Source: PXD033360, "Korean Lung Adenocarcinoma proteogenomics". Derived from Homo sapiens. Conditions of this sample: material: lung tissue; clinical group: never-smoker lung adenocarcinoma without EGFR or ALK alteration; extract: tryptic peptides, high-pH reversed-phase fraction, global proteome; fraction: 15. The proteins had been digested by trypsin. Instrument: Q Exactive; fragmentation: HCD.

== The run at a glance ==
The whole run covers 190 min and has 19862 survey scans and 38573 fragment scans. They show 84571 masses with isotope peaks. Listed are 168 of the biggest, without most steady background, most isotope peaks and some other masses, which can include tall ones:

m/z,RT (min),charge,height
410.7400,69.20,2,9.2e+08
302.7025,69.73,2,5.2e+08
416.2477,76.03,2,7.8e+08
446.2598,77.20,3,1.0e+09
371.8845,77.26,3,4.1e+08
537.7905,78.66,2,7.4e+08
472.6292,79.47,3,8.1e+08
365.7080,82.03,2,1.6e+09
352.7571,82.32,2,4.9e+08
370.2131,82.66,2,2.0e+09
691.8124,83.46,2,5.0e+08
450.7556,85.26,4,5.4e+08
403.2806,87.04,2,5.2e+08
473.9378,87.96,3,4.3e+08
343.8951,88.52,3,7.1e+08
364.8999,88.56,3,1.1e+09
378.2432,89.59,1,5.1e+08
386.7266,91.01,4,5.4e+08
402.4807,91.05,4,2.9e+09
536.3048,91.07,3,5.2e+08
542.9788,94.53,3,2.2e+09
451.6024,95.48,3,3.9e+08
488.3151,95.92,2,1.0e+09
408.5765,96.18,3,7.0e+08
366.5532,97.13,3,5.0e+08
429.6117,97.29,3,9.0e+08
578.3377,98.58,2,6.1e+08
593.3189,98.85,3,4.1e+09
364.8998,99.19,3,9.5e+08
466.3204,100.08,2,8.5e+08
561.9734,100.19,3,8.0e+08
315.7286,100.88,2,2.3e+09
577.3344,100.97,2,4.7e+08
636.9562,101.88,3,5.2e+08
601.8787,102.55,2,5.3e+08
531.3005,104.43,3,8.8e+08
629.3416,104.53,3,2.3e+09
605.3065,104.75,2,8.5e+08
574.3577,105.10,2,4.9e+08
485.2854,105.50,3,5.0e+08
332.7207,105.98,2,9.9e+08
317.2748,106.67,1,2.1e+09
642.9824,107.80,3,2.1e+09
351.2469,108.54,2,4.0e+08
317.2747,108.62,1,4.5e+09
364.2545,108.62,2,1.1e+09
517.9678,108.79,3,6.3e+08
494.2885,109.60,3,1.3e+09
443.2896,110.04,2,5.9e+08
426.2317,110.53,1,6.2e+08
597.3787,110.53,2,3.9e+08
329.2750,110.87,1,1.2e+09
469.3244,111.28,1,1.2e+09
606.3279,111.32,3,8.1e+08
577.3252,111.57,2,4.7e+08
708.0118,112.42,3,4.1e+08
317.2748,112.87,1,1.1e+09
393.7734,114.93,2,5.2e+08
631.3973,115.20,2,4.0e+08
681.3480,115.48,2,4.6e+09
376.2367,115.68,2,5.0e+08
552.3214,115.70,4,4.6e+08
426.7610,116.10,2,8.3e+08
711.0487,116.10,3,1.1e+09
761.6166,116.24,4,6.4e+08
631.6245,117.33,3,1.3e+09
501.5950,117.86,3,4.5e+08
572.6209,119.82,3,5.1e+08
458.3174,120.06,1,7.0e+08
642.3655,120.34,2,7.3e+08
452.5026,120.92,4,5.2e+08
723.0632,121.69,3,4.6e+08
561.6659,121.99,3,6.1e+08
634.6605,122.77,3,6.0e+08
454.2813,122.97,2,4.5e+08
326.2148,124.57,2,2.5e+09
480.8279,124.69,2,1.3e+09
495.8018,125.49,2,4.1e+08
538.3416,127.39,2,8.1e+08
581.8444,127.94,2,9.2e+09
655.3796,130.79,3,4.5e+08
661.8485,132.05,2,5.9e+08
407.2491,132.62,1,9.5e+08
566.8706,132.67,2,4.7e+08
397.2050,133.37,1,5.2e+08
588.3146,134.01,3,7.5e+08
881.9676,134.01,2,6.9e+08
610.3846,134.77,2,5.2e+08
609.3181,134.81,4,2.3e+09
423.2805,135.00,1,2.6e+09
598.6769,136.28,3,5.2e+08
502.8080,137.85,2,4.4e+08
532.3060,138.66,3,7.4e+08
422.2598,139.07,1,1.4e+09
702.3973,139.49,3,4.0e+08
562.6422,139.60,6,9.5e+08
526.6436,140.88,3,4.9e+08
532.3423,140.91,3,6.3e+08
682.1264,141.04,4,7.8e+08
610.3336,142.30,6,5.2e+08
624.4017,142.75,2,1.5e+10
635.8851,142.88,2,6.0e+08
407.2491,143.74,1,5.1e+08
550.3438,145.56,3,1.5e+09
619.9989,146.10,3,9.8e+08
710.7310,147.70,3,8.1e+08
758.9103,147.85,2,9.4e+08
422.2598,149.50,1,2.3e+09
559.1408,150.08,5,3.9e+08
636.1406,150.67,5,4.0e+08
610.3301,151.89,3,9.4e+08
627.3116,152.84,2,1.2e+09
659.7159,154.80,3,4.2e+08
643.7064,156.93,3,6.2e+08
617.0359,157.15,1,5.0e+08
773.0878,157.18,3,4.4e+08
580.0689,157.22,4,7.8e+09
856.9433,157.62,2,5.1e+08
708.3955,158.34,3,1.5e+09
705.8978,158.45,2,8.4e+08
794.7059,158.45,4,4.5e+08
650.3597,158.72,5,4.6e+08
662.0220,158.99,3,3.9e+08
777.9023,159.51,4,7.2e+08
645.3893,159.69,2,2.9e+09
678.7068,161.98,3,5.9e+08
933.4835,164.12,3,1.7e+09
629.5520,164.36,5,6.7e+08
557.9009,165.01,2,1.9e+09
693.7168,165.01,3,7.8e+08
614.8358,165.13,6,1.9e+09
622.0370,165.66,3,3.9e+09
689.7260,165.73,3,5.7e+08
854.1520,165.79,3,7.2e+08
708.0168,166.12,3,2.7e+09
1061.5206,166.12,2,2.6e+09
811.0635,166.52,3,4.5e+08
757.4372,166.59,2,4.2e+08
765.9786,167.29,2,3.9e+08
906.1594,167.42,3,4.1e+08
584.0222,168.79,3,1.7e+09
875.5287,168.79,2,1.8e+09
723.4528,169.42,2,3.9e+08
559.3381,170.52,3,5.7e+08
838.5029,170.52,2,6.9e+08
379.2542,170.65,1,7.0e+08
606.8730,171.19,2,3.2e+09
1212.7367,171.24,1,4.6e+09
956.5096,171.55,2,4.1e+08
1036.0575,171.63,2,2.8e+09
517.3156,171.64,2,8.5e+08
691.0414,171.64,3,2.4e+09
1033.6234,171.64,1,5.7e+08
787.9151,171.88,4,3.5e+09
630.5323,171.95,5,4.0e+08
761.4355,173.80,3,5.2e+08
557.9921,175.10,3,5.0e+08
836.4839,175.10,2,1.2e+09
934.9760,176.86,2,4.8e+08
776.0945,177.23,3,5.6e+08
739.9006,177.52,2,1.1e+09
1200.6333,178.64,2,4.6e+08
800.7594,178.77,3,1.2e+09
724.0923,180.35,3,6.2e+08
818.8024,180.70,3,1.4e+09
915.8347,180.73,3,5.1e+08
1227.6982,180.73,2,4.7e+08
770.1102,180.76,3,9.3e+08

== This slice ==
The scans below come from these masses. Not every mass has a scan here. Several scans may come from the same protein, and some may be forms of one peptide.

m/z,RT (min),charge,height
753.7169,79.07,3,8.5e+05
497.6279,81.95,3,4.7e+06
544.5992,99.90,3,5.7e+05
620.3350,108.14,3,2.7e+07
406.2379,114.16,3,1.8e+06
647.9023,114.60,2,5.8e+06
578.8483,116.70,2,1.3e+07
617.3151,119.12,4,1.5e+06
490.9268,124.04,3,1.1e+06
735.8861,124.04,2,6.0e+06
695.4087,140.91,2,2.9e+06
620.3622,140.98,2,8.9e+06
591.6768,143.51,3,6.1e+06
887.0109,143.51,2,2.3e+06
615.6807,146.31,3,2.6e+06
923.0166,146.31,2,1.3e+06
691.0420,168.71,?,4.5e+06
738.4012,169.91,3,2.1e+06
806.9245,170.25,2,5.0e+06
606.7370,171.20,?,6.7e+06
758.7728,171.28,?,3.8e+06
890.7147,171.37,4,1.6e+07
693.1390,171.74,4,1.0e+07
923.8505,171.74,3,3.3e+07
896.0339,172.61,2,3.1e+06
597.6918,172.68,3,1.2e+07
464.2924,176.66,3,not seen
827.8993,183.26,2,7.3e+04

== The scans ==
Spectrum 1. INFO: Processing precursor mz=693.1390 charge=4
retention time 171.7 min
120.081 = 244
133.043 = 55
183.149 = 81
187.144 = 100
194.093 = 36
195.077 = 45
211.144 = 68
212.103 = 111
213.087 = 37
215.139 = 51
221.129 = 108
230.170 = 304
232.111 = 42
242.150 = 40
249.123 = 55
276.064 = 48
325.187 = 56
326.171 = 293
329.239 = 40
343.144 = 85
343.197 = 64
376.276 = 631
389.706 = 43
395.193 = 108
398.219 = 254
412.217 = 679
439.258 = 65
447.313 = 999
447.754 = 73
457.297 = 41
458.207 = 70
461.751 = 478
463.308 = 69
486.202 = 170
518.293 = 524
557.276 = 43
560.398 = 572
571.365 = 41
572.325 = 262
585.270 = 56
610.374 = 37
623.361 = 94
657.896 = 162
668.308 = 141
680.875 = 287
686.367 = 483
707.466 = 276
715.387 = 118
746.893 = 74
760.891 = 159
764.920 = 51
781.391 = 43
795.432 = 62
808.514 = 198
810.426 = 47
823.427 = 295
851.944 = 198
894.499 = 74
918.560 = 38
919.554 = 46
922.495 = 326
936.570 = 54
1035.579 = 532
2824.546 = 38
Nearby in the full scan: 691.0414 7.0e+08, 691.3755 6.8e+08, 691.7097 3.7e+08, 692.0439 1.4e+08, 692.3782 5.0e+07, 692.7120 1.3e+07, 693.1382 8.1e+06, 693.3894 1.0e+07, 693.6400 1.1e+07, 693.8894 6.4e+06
Likeliest peptide: [TMT6plex]-VGADNHVLPLDC[Carbamidomethyl]VTLQTFLAK[TMT6plex] [0.99]
Source protein: Glycogen debranching enzyme (AGL, P35573)
Assignments: immonium F 120.081; immonium C(cam) 133.043; internal LP-28 183.149; internal TL-28 187.144; internal LP 211.144; internal TL 215.139; internal TF-28 221.129; intact tag 230.170; internal LQ 242.150; internal TF 249.123; internal DC[Carbamidomethyl] 276.064; internal TLQ-18 325.187; internal PLD 326.171; b1 329.239; internal TLQ 343.197; y1 376.276; b6^2+ 412.217; internal LPLD 439.258; y2 447.313; b3 457.297; b7^2+ 461.751; internal PLDC[Carbamidomethyl] 486.202; b8^2+ 518.293; y3 560.398; b4 572.325; internal PLDC[Carbamidomethyl]V 585.270; b10^2+ 623.361; b11^2+ 680.875; b5 686.367; y4 707.466; b12^2+ 760.891; y19^3+ 795.432; y5 808.514; b13^2+ 810.426; b6 823.427; b14-18^2+ 851.944; a7 894.499; y6-18 918.560; y6-17 919.554; b7 922.495; y6 936.570; b8 1035.579

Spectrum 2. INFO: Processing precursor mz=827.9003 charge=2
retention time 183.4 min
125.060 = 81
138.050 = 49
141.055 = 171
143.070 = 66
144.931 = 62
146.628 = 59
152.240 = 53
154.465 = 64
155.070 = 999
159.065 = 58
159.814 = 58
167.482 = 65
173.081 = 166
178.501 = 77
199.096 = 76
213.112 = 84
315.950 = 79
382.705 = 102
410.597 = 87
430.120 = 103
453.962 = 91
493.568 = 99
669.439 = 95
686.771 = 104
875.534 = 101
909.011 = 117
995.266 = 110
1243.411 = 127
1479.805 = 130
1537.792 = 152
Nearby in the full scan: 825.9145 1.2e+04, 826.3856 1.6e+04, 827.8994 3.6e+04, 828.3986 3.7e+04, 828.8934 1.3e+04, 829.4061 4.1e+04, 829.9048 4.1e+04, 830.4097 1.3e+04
Likeliest peptide: unknown

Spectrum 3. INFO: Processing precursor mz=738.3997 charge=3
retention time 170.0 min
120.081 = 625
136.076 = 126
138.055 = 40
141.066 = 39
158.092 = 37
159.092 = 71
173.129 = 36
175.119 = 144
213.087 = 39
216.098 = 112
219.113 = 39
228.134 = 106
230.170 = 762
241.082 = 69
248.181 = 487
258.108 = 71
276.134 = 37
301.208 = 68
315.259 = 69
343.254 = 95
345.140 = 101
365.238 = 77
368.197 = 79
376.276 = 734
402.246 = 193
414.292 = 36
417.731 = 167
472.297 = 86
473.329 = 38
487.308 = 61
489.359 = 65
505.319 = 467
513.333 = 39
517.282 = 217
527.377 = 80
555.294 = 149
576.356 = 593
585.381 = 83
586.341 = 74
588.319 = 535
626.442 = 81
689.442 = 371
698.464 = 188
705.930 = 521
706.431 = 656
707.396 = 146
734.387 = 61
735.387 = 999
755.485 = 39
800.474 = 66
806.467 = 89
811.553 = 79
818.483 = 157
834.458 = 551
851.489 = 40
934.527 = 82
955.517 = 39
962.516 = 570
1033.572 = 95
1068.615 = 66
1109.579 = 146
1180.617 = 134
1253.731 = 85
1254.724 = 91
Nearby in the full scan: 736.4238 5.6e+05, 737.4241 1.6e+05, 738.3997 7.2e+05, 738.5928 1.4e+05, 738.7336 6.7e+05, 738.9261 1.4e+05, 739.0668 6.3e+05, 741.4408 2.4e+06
Likeliest peptide: [TMT6plex]-TGEAFVQFASQEIAEK[TMT6plex] [0.50]; or [TMT6plex]-TGEAFVQFASQELAEK[TMT6plex] [0.50]
Source protein: Heterogeneous nuclear ribonucleoprotein F (HNRNPF, P52597) (or a close relative)
Assignments, taking the likeliest candidate: immonium F 120.081; internal SQ 216.098; internal AF 219.113; internal VQ 228.134; intact tag 230.170; internal QE 258.108; internal QF 276.134; internal SQE 345.140; y1 376.276; y2-18 487.308; y2 505.319; b3 517.282; y3 576.356; b4 588.319; y4 689.442; a5 707.396; b5 735.387; y5-18 800.474; a6 806.467; y5 818.483; b6 834.458; b7 962.516; y7 1033.572; b8 1109.579; b9 1180.617

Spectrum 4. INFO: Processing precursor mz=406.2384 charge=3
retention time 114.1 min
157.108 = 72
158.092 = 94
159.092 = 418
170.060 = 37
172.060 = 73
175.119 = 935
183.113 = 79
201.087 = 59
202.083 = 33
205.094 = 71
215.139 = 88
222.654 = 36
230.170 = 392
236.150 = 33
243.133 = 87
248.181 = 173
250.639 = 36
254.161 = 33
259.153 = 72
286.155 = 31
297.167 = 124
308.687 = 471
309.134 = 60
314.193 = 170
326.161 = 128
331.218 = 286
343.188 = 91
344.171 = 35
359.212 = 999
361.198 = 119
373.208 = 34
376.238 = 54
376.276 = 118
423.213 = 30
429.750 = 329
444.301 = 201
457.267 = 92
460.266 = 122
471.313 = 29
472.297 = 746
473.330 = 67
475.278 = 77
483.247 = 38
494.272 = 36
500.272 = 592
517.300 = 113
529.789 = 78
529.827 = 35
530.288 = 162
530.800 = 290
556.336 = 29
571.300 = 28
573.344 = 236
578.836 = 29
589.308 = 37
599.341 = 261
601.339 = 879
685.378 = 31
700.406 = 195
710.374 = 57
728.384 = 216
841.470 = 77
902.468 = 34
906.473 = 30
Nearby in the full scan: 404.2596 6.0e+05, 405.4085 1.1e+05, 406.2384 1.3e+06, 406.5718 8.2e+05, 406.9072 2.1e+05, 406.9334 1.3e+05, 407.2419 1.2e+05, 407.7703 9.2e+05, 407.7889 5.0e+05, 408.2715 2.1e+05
Likeliest peptide: [TMT6plex]-EIEVWRR [0.95]
Source protein: E3 ubiquitin-protein ligase RNF213 (RNF213, Q63HN8)
Assignments: y1-18 157.108; y1-17 158.092; immonium W 159.092; y1 175.119; internal IE-28 215.139; intact tag 230.170; internal IE 243.133; y3-17^2+ 250.639; y3^2+ 259.153; internal VW 286.155; y4^2+ 308.687; y2-17 314.193; y2 331.218; internal WR 343.188; b1 359.212; y5^2+ 373.208; y6^2+ 429.750; a2 444.301; b2 472.297; y3-17 500.272; y3 517.300; internal EVWR 571.300; a3 573.344; y4-17 599.341; b3 601.339; b4 700.406; y5-17 728.384; y6-17 841.470

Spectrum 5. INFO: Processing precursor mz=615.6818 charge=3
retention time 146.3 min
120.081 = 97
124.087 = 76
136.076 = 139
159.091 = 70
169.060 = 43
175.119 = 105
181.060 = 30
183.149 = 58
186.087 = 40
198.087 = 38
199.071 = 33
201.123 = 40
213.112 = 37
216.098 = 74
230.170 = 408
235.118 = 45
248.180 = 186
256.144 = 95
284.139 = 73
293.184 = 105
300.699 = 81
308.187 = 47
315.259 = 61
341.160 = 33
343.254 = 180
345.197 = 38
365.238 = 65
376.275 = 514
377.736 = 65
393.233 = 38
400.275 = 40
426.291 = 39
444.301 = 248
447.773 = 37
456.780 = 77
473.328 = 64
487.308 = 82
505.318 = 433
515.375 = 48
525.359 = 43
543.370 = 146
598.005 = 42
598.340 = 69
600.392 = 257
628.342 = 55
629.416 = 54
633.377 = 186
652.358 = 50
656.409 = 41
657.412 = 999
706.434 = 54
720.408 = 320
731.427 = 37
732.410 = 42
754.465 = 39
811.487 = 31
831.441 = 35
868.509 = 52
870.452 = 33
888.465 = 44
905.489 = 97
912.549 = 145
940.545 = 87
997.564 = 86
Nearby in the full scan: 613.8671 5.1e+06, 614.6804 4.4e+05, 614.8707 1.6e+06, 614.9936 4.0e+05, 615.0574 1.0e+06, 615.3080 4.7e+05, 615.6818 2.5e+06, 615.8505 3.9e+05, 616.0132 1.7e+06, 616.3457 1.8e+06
Likeliest peptide: [TMT6plex]-LTVGGPWGQSQEK[TMT6plex] [0.99]
Source protein: FYN-binding protein 1 (FYB1, O15117)
Assignments: immonium W 159.091; internal GQ 186.087; internal QS-18 198.087; internal TV 201.123; internal QS 216.098; intact tag 230.170; internal PW-28 256.144; internal PW 284.139; y3-18^2+ 308.187; a1 315.259; internal GPW 341.160; b1 343.254; y1 376.275; b2-18 426.291; b2 444.301; y2-18 487.308; y2 505.318; a3 515.375; b3-18 525.359; b3 543.370; b4 600.392; a5 629.416; y3 633.377; b5 657.412; y4 720.408; b6 754.465; y5-17 831.441; y6-17 888.465; y6 905.489; a7 912.549; b7 940.545; b8 997.564

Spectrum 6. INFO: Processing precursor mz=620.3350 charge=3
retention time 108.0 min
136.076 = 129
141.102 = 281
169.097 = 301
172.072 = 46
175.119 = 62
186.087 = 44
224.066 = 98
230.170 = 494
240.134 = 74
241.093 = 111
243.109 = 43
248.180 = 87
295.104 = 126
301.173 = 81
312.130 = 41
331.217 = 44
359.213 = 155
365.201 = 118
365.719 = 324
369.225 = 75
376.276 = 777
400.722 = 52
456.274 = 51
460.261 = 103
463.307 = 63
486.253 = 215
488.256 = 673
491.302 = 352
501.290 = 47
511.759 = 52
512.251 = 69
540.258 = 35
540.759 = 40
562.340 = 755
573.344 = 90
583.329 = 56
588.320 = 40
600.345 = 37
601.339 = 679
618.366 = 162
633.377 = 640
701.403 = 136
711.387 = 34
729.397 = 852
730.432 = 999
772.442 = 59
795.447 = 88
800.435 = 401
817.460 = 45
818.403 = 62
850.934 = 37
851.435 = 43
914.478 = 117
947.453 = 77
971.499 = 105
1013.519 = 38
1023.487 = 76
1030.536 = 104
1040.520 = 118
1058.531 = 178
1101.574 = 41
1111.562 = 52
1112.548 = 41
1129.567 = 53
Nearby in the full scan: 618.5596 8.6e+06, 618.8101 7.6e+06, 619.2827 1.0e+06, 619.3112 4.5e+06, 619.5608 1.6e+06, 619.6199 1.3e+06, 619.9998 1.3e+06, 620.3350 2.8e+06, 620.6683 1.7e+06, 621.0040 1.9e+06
Likeliest peptide: [TMT6plex]-EELQANGSAPAADK[TMT6plex] [0.99]
Source protein: Myristoylated alanine-rich C-kinase substrate (MARCKS, P29966)
Assignments: internal AP-28 141.102; internal AP 169.097; internal NG 172.072; internal AN 186.087; intact tag 230.170; internal APA 240.134; internal ANG 243.109; a1 331.217; b1 359.213; y5^2+ 365.719; y1 376.276; a2 460.261; b2 488.256; y2 491.302; y3 562.340; a3 573.344; b3-18 583.329; b3 601.339; y4 633.377; a4 701.403; b4-18 711.387; b4 729.397; y5 730.432; a5 772.442; b5 800.435; b6 914.478; b7 971.499; a8 1030.536; b8-18 1040.520; b8 1058.531; a9 1101.574; b9-18 1111.562; b9-17 1112.548; b9 1129.567

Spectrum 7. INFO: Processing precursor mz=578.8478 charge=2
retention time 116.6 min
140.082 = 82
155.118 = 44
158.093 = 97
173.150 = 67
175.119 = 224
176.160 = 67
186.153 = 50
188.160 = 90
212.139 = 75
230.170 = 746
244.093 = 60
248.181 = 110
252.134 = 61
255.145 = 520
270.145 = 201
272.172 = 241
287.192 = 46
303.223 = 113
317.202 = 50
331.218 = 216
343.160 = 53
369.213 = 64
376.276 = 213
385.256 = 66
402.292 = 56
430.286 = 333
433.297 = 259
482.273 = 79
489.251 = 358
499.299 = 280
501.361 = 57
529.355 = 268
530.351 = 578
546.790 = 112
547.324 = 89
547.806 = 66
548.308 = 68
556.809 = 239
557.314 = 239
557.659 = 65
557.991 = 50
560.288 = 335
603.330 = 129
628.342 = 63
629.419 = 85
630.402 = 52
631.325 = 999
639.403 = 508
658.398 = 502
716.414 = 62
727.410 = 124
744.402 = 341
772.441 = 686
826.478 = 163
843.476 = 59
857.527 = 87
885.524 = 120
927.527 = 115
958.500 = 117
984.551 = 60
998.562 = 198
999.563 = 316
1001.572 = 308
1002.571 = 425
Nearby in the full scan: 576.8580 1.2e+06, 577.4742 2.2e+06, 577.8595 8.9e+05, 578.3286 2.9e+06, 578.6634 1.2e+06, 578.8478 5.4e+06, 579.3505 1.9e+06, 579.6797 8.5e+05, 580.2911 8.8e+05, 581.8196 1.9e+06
Likeliest peptide: [TMT6plex]-TVVENLPR [0.99]
Source protein: E3 ubiquitin-protein ligase RNF181 (RNF181, Q9P0P0)
Assignments: y1-17 158.093; y1 175.119; intact tag 230.170; y2-17 255.145; y2 272.172; a1 303.223; b1 331.218; internal VEN 343.160; y3 385.256; a2 402.292; b2 430.286; y4-17 482.273; y4 499.299; a3 501.361; b3 529.355; y5 628.342; a4 630.402; b4 658.398; y6 727.410; b5 772.441; y7 826.478; a6 857.527; b6 885.524

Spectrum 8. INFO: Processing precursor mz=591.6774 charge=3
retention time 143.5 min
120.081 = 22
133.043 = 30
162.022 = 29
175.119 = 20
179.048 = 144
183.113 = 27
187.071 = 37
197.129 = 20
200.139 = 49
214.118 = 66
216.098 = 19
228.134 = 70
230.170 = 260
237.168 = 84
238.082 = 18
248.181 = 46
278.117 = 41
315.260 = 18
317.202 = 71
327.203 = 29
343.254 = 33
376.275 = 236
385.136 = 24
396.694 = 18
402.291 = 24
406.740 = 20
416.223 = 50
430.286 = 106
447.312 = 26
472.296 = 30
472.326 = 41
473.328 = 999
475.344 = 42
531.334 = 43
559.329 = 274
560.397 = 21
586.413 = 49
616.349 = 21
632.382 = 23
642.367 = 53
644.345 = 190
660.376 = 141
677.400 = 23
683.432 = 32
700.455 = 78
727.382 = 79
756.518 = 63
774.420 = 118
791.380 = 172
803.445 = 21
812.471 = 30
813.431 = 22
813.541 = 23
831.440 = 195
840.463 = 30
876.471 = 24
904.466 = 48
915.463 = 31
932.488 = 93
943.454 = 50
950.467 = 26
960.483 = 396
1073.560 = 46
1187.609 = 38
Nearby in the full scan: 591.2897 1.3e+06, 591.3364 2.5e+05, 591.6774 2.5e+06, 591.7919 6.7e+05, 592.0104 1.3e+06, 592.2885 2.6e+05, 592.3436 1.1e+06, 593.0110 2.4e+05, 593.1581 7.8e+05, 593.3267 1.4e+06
Likeliest peptide: [TMT6plex]-SLETNGEINLPK[TMT6plex] [0.99]
Source protein: E3 ubiquitin-protein ligase RNF213 (RNF213, Q63HN8)
Assignments: internal GE 187.071; internal IN-28 200.139; internal TN 216.098; internal IN 228.134; intact tag 230.170; y2^2+ 237.168; b1 317.202; y1 376.275; a2 402.291; b2 430.286; y2 473.328; a3 531.334; b3 559.329; y3 586.413; a4 632.382; b4-18 642.367; b4 660.376; y4-17 683.432; y4 700.455; b5 774.420; a6 803.445; b6-18 813.431; y5 813.541; b6 831.440; a7 932.488; b7-17 943.454; b7 960.483; b8 1073.560; b9 1187.609

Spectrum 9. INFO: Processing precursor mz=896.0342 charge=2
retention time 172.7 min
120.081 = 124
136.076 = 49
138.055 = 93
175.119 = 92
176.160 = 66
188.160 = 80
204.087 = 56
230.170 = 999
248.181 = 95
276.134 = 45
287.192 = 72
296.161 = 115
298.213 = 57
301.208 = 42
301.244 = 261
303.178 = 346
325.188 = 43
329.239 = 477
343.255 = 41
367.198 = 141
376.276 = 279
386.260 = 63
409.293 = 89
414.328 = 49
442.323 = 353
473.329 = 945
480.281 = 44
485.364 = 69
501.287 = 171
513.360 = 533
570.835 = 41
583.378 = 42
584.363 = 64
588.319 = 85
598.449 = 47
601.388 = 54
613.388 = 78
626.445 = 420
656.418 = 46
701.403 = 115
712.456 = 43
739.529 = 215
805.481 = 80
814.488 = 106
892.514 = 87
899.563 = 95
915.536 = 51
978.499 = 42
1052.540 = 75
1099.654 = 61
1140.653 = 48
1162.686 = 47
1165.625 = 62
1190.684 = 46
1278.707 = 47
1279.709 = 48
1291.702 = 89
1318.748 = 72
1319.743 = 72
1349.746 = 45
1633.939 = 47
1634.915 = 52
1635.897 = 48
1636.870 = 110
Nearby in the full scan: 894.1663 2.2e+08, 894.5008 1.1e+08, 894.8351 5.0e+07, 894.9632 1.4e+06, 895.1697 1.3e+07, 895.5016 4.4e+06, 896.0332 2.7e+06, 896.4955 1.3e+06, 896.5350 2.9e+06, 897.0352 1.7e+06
Likeliest peptide: [TMT6plex]-VLALLC[Carbamidomethyl]SGFQPK[TMT6plex] [0.99]
Source protein: T-cell surface glycoprotein CD5 (CD5, P06127)
Assignments: immonium F 120.081; intact tag 230.170; internal FQ 276.134; internal LAL 298.213; a1 301.244; b1 329.239; y1 376.276; a2 414.328; b2 442.323; y2 473.329; a3 485.364; b3 513.360; y3-18 583.378; y3-17 584.363; a4 598.449; y3 601.388; b4 626.445; b5 739.529; y5 805.481; y6 892.514; b6 899.563; y7 1052.540; a9 1162.686; y8 1165.625; b9 1190.684; y9 1278.707; y9 13C 1279.709; b10 1318.748; b10 13C 1319.743; y10 1349.746

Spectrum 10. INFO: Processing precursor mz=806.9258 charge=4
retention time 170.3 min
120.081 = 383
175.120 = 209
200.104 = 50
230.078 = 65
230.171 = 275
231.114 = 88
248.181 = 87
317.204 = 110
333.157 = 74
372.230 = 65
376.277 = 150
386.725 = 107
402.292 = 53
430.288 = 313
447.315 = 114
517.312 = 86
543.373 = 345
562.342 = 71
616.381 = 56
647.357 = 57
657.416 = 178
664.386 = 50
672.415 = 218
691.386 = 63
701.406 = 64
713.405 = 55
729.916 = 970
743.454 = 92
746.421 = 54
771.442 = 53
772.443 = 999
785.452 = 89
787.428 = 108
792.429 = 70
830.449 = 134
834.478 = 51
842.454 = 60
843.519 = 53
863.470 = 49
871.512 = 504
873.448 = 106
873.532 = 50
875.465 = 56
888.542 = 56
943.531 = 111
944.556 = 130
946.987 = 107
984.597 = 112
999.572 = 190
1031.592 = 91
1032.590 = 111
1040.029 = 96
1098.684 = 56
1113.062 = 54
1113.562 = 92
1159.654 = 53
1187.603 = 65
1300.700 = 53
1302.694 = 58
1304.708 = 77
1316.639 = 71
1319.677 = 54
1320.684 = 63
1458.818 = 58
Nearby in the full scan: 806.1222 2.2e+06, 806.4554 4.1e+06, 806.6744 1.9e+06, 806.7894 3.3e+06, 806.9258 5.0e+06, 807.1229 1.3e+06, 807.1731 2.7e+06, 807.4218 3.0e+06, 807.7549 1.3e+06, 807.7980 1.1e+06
Likeliest peptide: [TMT6plex]-SLLNDVQFGQFGDDPK[TMT6plex]EEVMVLER with an M+1 precursor [0.98]
Source protein: Cyclin-K (CCNK, O75909)
Assignments: immonium F 120.081; y1 175.120; internal ND 230.078; intact tag 230.171; b1 317.204; internal QFG 333.157; a2 402.292; b2 430.288; b3 543.373; y5 647.357; b4 657.416; internal PK[TMT6plex]EE 713.405; y10^2+ 729.916; y6 746.421; b5 772.443; y11^2+ 787.428; a6 843.519; b6 871.512; y13^2+ 873.448; y7 875.465; y14^2+ 946.987; b7 999.572; y17^2+ 1113.062; y17^2+ 13C 1113.562; y10 1458.818

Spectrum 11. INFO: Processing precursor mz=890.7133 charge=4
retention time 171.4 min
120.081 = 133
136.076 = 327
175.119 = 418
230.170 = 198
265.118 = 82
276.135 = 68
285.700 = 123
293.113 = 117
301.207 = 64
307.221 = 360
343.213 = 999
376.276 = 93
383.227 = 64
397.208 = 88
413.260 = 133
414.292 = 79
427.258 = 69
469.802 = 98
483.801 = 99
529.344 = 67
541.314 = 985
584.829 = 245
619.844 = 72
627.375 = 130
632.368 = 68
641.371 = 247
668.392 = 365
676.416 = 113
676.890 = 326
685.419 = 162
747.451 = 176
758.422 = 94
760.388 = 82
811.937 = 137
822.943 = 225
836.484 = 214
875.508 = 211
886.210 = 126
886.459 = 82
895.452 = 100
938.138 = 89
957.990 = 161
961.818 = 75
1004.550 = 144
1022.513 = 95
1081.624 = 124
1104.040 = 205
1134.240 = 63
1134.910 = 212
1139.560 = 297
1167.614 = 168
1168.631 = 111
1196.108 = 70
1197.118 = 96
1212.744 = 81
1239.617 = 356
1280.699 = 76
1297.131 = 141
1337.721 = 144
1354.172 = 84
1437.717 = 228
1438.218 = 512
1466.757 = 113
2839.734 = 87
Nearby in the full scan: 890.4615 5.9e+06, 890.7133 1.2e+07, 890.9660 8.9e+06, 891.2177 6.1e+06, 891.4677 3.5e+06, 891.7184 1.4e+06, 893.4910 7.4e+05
Likeliest peptide: [TMT6plex]-ALRDPALDSLAYEYEREGLYEQAFQLLR with an M+1 precursor [0.99]
Source protein: Tumor necrosis factor receptor type 1-associated DEATH domain protein (TRADD, Q15628)
Assignments: immonium F 120.081; immonium Y 136.076; y1 175.119; intact tag 230.170; internal YE-28 265.118; internal FQ 276.135; b3^2+ 285.700; internal YE 293.113; b1 301.207; b4^2+ 343.213; b5-17^2+ 383.227; internal DPAL 397.208; b2 414.292; b6^2+ 427.258; b7^2+ 483.801; y4 529.344; b8^2+ 541.314; b9^2+ 584.829; b10-18^2+ 632.368; b10^2+ 641.371; b4-17 668.392; y5 676.416; b11^2+ 676.890; b4 685.419; y6 747.451; b12^2+ 758.422; b18^3+ 760.388; y13^2+ 811.937; b13^2+ 822.943; b6-17 836.484; y7 875.508; precursor-17^4+ 886.210; precursor-17^4+ 13C 886.459; b21^3+ 895.452; b22^3+ 938.138; y15^2+ 957.990; b23^3+ 961.818; y8 1004.550; y16^2+ 1022.513; b8 1081.624; y17^2+ 1104.040; y18^2+ 1139.560; y9 1167.614; y19^2+ 1196.108; y20^2+ 1239.617; y10 1280.699; y21^2+ 1297.131; y11 1337.721; y24^2+ 1437.717; y24^2+ 13C 1438.218; y12 1466.757

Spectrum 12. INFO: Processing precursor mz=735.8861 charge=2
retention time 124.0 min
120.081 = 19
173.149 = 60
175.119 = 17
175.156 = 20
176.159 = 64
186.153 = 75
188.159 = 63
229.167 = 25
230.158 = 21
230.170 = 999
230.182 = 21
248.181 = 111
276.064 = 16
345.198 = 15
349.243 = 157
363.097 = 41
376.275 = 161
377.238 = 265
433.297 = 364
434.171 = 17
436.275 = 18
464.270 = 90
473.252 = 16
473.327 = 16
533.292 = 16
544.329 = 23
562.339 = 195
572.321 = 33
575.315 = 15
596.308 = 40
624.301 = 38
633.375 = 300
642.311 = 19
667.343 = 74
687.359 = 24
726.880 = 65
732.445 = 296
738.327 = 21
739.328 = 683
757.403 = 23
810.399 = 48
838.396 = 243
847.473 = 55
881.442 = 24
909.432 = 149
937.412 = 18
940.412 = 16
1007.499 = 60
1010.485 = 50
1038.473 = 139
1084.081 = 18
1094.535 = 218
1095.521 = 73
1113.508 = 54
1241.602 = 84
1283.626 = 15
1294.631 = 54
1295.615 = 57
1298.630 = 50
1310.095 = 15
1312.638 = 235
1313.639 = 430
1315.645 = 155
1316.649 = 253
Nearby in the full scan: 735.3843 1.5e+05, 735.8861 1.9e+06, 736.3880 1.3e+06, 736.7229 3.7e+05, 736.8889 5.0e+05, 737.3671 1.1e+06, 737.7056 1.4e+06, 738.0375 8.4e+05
Likeliest peptide: [TMT6plex]-FSC[Carbamidomethyl]DVAEGK[TMT6plex] [0.99]
Source protein: Glycogen debranching enzyme (AGL, P35573)
Assignments: immonium F 120.081; intact tag 230.170; internal C[Carbamidomethyl]D 276.064; a1 349.243; internal SC[Carbamidomethyl]D 363.097; y1 376.275; b1 377.238; y2 433.297; a2 436.275; b2 464.270; y3-18 544.329; y3 562.339; a3 596.308; b3 624.301; y4 633.375; precursor-18^2+ 726.880; y5 732.445; b4 739.328; a5 810.399; b5 838.396; y6 847.473; a6 881.442; b6 909.432; y7 1007.499; a7 1010.485; b7 1038.473; y8 1094.535

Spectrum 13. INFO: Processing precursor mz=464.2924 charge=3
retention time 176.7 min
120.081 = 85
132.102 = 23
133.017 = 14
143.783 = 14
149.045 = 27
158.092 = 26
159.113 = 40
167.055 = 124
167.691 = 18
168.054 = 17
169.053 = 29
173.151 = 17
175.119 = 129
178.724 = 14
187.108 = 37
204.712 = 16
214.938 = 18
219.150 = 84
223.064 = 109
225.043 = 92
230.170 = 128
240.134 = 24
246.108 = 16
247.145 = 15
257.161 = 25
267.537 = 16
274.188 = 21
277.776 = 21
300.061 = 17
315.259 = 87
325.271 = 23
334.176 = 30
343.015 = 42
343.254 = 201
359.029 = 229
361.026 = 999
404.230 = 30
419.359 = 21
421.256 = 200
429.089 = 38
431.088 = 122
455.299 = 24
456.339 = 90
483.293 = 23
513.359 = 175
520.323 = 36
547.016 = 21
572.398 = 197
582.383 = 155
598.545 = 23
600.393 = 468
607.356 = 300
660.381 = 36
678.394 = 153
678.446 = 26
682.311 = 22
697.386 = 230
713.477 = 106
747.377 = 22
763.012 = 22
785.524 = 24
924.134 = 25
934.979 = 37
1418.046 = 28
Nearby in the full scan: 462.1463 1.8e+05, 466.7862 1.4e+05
Likeliest peptide: [TMT6plex]-LLGSLASVFVR [0.99]
Source protein: Histone deacetylase 4 (HDAC4, P56524)
Assignments: immonium F 120.081; y1-17 158.092; internal SV-28 159.113; y1 175.119; internal SV 187.108; internal VF-28 219.150; intact tag 230.170; internal VF 247.145; y2-17 257.161; y2 274.188; a1 315.259; internal SVF 334.176; b1 343.254; y3-17 404.230; y3 421.256; b2 456.339; b3 513.359; y4 520.323; a4 572.398; b4-18 582.383; b4 600.393; y5 607.356; y6-18 660.381; y6 678.394; b5 713.477

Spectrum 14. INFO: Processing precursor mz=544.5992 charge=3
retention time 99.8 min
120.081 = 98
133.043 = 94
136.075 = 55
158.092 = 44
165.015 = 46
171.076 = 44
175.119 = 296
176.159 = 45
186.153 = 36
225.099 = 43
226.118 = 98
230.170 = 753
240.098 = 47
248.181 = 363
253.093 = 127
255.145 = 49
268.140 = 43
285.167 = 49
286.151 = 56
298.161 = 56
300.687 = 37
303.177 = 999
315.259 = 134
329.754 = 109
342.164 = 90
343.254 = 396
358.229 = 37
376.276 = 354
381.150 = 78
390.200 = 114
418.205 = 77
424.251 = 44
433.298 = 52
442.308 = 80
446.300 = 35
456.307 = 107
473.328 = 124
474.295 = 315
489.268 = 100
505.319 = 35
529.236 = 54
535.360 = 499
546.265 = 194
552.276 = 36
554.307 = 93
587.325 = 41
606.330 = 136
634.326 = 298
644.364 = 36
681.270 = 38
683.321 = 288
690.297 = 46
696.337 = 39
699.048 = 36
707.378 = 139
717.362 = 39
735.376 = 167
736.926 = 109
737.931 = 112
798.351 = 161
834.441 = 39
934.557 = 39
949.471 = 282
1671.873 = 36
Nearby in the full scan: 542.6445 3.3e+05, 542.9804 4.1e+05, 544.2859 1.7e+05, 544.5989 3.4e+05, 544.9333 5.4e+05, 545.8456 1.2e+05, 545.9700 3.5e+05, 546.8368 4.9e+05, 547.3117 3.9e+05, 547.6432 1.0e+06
Likeliest peptide: [TMT6plex]-IMC[Carbamidomethyl]TVDHQDQR [0.99]
Source protein: E3 ubiquitin-protein ligase RNF213 (RNF213, Q63HN8)
Assignments: immonium C(cam) 133.043; y1-17 158.092; y1 175.119; internal DH-28 225.099; intact tag 230.170; internal DH 253.093; y2-18 285.167; y2-17 286.151; y2 303.177; a1 315.259; y5^2+ 342.164; b1 343.254; internal DHQ 381.150; y3 418.205; a2 446.300; b2 474.295; y4-17 529.236; y4 546.265; a3 606.330; b3 634.326; y5 683.321; a4 707.378; b4-18 717.362; b4 735.376; y6 798.351; b5 834.441; b6 949.471

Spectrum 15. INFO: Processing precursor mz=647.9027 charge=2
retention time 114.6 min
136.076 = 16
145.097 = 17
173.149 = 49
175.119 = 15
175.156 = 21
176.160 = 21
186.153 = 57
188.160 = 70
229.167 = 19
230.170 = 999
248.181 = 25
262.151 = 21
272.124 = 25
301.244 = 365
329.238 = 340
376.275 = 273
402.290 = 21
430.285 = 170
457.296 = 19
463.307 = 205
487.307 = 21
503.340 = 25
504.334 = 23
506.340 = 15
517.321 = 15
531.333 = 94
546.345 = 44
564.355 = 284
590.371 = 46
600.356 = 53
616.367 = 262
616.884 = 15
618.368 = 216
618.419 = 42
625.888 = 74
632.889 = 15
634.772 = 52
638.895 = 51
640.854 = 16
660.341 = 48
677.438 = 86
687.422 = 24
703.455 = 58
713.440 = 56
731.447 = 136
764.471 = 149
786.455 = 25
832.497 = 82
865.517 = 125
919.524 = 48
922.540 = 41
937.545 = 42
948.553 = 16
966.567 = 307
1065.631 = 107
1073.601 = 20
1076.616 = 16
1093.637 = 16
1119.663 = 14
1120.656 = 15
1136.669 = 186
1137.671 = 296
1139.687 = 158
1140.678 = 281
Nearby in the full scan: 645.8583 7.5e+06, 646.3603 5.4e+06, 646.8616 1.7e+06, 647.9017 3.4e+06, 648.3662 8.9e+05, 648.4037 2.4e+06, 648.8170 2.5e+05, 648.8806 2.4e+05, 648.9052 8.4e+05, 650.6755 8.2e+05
Likeliest peptide: [TMT6plex]-VTTSITSK[TMT6plex] [0.99]
Source protein: FYN-binding protein 1 (FYB1, O15117)
Assignments: intact tag 230.170; a1 301.244; b1 329.238; y1 376.275; a2 402.290; b2 430.285; y2 463.307; a3 503.340; b3 531.333; y3-18 546.345; y3 564.355; a4 590.371; b4-18 600.356; b4 618.368; precursor-18^2+ 638.895; y4 677.438; a5 703.455; b5-18 713.440; b5 731.447; y5 764.471; b6 832.497; y6 865.517; b7 919.524; y7-18 948.553; y7 966.567

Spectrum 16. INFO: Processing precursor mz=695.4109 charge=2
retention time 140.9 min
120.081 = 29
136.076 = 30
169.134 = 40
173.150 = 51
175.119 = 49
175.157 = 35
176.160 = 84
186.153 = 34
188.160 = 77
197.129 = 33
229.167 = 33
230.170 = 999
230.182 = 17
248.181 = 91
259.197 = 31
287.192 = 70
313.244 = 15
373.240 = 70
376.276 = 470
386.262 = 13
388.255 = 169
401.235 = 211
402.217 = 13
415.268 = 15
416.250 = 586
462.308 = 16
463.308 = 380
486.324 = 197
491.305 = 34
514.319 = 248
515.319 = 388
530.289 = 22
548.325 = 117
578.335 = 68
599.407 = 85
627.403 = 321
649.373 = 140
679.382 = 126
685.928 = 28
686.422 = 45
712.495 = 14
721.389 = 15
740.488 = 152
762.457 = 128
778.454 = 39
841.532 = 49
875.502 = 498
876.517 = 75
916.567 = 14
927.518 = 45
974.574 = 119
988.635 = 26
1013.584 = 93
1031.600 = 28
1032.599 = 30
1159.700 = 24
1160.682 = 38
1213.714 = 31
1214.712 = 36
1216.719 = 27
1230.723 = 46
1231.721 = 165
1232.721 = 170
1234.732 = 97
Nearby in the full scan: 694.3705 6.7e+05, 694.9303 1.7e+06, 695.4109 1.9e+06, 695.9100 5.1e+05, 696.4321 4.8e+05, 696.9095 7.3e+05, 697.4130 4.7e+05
Likeliest peptide: [TMT6plex]-WVPVTDSK[TMT6plex] [0.99]
Source protein: B-cell CLL/lymphoma 7 protein family member B (BCL7B, Q9BQE9)
Assignments: intact tag 230.170; y1 376.276; a1 388.255; b1 416.250; y2 463.308; b2 515.319; y3 578.335; y4 679.382; y5 778.454; y6 875.502; b6 927.518; y7 974.574

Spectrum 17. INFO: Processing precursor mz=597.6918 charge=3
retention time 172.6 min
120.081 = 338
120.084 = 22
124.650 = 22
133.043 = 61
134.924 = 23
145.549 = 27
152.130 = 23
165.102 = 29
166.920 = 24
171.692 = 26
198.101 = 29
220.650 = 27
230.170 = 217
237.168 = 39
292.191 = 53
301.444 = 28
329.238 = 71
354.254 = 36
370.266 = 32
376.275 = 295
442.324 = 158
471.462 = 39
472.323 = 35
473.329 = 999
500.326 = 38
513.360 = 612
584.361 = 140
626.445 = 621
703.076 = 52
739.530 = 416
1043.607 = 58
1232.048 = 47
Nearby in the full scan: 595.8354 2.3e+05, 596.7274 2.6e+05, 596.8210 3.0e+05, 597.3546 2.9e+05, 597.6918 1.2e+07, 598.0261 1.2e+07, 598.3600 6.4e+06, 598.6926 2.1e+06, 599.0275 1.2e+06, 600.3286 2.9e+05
The same neutral mass as scan 9, in a different charge state and at about the same time. Shared peaks include scan 9's b1, b2, b3, b4, b5, y1 and y2.
Likeliest peptide: [TMT6plex]-VLALLC[Carbamidomethyl]SGFQPK[TMT6plex] [0.99]
Source protein: T-cell surface glycoprotein CD5 (CD5, P06127)
Assignments: immonium F 120.081; immonium C(cam) 133.043; intact tag 230.170; y2^2+ 237.168; b1 329.238; y1 376.275; b2 442.324; y2 473.329; b3 513.360; y3-17 584.361; b4 626.445; b5 739.530; b8 1043.607

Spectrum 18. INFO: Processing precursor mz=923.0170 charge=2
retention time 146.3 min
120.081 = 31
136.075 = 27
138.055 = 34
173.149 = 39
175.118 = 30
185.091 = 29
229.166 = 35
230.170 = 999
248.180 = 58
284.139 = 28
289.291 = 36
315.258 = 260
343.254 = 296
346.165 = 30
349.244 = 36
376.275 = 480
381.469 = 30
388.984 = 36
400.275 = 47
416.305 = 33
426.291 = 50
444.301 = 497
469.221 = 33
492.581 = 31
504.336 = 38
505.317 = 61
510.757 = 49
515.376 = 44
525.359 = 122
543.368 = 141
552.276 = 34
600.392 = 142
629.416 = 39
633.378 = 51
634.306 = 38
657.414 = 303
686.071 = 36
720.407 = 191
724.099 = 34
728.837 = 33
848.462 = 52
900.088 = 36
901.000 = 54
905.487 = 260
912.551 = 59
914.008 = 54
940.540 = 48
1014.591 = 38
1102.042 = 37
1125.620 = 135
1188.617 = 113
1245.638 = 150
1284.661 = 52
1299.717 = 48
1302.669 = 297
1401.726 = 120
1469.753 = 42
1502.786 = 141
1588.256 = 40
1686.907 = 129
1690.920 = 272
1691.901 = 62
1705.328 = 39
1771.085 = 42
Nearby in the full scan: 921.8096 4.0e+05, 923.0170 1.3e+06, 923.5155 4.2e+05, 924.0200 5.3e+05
The same neutral mass as scan 5, in a different charge state and at about the same time. Recurring here: scan 5's b4, b5, b7, y1, y2, y3, y4 and y6.
Likeliest peptide: [TMT6plex]-LTVGGPWGQSQEK[TMT6plex] [0.99]
Source protein: FYN-binding protein 1 (FYB1, O15117)
Assignments: intact tag 230.170; internal PW 284.139; a1 315.258; b1 343.254; y1 376.275; a2 416.305; b2-18 426.291; b2 444.301; internal PWGQ 469.221; y2 505.317; a3 515.376; b3-18 525.359; b3 543.368; b4 600.392; a5 629.416; y3 633.378; b5 657.414; y4 720.407; y5 848.462; y6 905.487; a7 912.551; precursor-18^2+ 914.008; b7 940.540; b9 1125.620; y8 1188.617; y9 1245.638; y10-18 1284.661; y10 1302.669; y11 1401.726; b12 1469.753; y12 1502.786

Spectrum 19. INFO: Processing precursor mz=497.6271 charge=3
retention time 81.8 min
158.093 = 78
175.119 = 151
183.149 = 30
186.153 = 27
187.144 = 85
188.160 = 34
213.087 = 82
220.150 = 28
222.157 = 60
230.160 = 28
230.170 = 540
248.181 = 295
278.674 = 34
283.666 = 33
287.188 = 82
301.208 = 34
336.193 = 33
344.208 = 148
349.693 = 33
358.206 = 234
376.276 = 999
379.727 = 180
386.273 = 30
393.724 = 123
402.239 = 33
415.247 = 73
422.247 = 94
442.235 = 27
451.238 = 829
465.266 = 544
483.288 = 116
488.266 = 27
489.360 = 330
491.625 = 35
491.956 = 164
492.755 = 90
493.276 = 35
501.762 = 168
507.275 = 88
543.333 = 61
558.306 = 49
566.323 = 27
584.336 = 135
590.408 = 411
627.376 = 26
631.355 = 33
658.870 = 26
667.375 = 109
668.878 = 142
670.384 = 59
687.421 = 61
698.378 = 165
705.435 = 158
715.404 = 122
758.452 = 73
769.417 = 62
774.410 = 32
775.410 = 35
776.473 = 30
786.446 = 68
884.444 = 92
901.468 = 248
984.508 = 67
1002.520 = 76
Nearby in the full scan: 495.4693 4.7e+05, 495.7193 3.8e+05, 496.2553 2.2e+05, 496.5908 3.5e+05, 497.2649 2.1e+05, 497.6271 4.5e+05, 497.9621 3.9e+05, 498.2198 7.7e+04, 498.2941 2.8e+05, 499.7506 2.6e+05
Likeliest peptide: [TMT6plex]-RGGTNADTIK[TMT6plex] [0.95]
Source protein: E3 ubiquitin-protein ligase RNF213 (RNF213, Q63HN8)
Assignments: intact tag 230.170; b5-17^2+ 349.693; b5^2+ 358.206; y1 376.276; b1 386.273; b6^2+ 393.724; b7-18^2+ 442.235; b7^2+ 451.238; b3-17 483.288; y2 489.360; precursor-18^3+ 491.625; precursor-17^3+ 491.956; b8-18^2+ 492.755; b8^2+ 501.762; b9^2+ 558.306; b4-17 584.336; y3 590.408; y4-18 687.421; b5-17 698.378; y4 705.435; b5 715.404; a6 758.452; b6-17 769.417; y5 776.473; b6 786.446; b7-17 884.444; b7 901.468; b8-18 984.508; b8 1002.520

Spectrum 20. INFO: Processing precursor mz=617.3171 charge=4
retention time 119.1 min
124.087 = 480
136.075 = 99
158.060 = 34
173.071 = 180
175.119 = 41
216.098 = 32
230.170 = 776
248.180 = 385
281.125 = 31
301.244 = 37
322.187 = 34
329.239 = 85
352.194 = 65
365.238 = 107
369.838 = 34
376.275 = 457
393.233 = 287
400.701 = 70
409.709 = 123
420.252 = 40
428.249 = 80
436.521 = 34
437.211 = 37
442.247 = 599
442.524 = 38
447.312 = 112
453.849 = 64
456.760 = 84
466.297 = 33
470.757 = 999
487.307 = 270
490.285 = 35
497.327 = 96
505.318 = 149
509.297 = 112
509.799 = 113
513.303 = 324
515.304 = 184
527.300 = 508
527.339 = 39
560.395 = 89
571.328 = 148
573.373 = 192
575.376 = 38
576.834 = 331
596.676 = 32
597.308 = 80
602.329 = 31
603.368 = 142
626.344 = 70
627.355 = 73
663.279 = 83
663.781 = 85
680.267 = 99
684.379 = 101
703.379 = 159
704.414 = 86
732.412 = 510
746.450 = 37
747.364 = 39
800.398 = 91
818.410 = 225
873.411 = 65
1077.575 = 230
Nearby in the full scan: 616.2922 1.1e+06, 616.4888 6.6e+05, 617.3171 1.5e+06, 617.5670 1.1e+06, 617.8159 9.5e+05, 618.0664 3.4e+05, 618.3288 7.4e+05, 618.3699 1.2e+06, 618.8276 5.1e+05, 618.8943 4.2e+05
Likeliest peptide: unknown

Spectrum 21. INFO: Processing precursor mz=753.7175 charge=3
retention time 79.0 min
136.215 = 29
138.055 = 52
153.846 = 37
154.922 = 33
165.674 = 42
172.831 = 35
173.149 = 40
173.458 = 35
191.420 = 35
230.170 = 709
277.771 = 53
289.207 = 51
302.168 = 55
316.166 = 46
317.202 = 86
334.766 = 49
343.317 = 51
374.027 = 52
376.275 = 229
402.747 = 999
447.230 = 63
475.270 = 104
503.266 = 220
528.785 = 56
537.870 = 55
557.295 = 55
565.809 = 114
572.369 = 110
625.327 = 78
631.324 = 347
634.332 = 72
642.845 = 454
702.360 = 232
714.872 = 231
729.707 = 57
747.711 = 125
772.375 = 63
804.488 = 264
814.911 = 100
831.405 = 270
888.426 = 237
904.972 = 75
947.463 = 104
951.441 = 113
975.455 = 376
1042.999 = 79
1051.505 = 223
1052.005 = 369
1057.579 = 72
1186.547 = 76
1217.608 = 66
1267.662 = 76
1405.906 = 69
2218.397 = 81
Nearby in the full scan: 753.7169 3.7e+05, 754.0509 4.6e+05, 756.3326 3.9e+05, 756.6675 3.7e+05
Likeliest peptide: [TMT6plex]-SGEQAEGSPGGPGDSQGRK[TMT6plex] [0.99]
Source protein: Cyclin-dependent kinase inhibitor 1 (CDKN1A, P38936)
Assignments: intact tag 230.170; a1 289.207; b1 317.202; y1 376.275; y5^2+ 402.747; a3 475.270; b3 503.266; y8-17^2+ 528.785; y9-17^2+ 557.295; y9^2+ 565.809; y3-17 572.369; b4 631.324; y11-17^2+ 634.332; y11^2+ 642.845; b5 702.360; y13^2+ 714.872; precursor-18^3+ 747.711; y5 804.488; y15^2+ 814.911; b6 831.405; b7 888.426; a8 947.463; b8 975.455; b11 1186.547; y11-17 1267.662

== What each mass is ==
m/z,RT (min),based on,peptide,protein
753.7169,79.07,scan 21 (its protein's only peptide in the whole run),[TMT6plex]-SGEQAEGSPGGPGDSQGRK[TMT6plex],CDKN1A (rests on one peptide)
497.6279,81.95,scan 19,[TMT6plex]-RGGTNADTIK[TMT6plex],RNF213
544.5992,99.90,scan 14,[TMT6plex]-IMC[Carbamidomethyl]TVDHQDQR,RNF213
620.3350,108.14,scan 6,[TMT6plex]-EELQANGSAPAADK[TMT6plex],MARCKS
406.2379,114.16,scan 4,[TMT6plex]-EIEVWRR,RNF213
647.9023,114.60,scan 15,[TMT6plex]-VTTSITSK[TMT6plex],FYB1
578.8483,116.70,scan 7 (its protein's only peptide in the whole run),[TMT6plex]-TVVENLPR,RNF181 (rests on one peptide)
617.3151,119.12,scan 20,not assigned,-
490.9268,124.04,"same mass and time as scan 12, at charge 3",[TMT6plex]-FSC[Carbamidomethyl]DVAEGK[TMT6plex],AGL
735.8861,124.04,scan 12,[TMT6plex]-FSC[Carbamidomethyl]DVAEGK[TMT6plex],AGL
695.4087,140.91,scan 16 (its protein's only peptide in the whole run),[TMT6plex]-WVPVTDSK[TMT6plex],BCL7B (rests on one peptide)
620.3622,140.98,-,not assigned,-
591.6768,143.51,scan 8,[TMT6plex]-SLETNGEINLPK[TMT6plex],RNF213
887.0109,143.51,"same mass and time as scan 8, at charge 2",[TMT6plex]-SLETNGEINLPK[TMT6plex],RNF213
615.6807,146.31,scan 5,[TMT6plex]-LTVGGPWGQSQEK[TMT6plex],FYB1
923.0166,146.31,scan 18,[TMT6plex]-LTVGGPWGQSQEK[TMT6plex],FYB1
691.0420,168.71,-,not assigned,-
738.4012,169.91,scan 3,[TMT6plex]-TGEAFVQFASQEIAEK[TMT6plex] (I or L uncertain),HNRNPF (or a close relative)
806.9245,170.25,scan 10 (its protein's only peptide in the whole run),[TMT6plex]-SLLNDVQFGQFGDDPK[TMT6plex]EEVMVLER with an M+1 precursor,CCNK (rests on one peptide)
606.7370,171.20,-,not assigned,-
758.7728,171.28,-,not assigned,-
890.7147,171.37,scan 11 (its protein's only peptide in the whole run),[TMT6plex]-ALRDPALDSLAYEYEREGLYEQAFQLLR with an M+1 precursor,TRADD (rests on one peptide)
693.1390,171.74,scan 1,[TMT6plex]-VGADNHVLPLDC[Carbamidomethyl]VTLQTFLAK[TMT6plex],AGL
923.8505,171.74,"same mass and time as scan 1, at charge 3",[TMT6plex]-VGADNHVLPLDC[Carbamidomethyl]VTLQTFLAK[TMT6plex],AGL
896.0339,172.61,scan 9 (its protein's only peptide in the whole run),[TMT6plex]-VLALLC[Carbamidomethyl]SGFQPK[TMT6plex],CD5 (rests on one peptide)
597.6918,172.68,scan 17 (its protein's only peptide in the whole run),[TMT6plex]-VLALLC[Carbamidomethyl]SGFQPK[TMT6plex],CD5 (rests on one peptide)
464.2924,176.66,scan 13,[TMT6plex]-LLGSLASVFVR,HDAC4
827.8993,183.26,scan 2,not assigned,-

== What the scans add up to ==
- Scans 1 and 12: 2 peptides of Glycogen debranching enzyme (AGL, P35573). These scans cover residues 115-135 and 257-265 of its 1532 residues.
- Scans 4, 8, 14 and 19: 4 peptides of E3 ubiquitin-protein ligase RNF213 (RNF213, Q63HN8). These scans cover residues 935-941, 1323-1333, 2438-2447 and 4842-4853 of its 5207 residues.
- Scans 5, 15 and 18: 2 peptides of FYN-binding protein 1 (FYB1, O15117). These scans cover residues 320-332 and 713-720 of its 783 residues.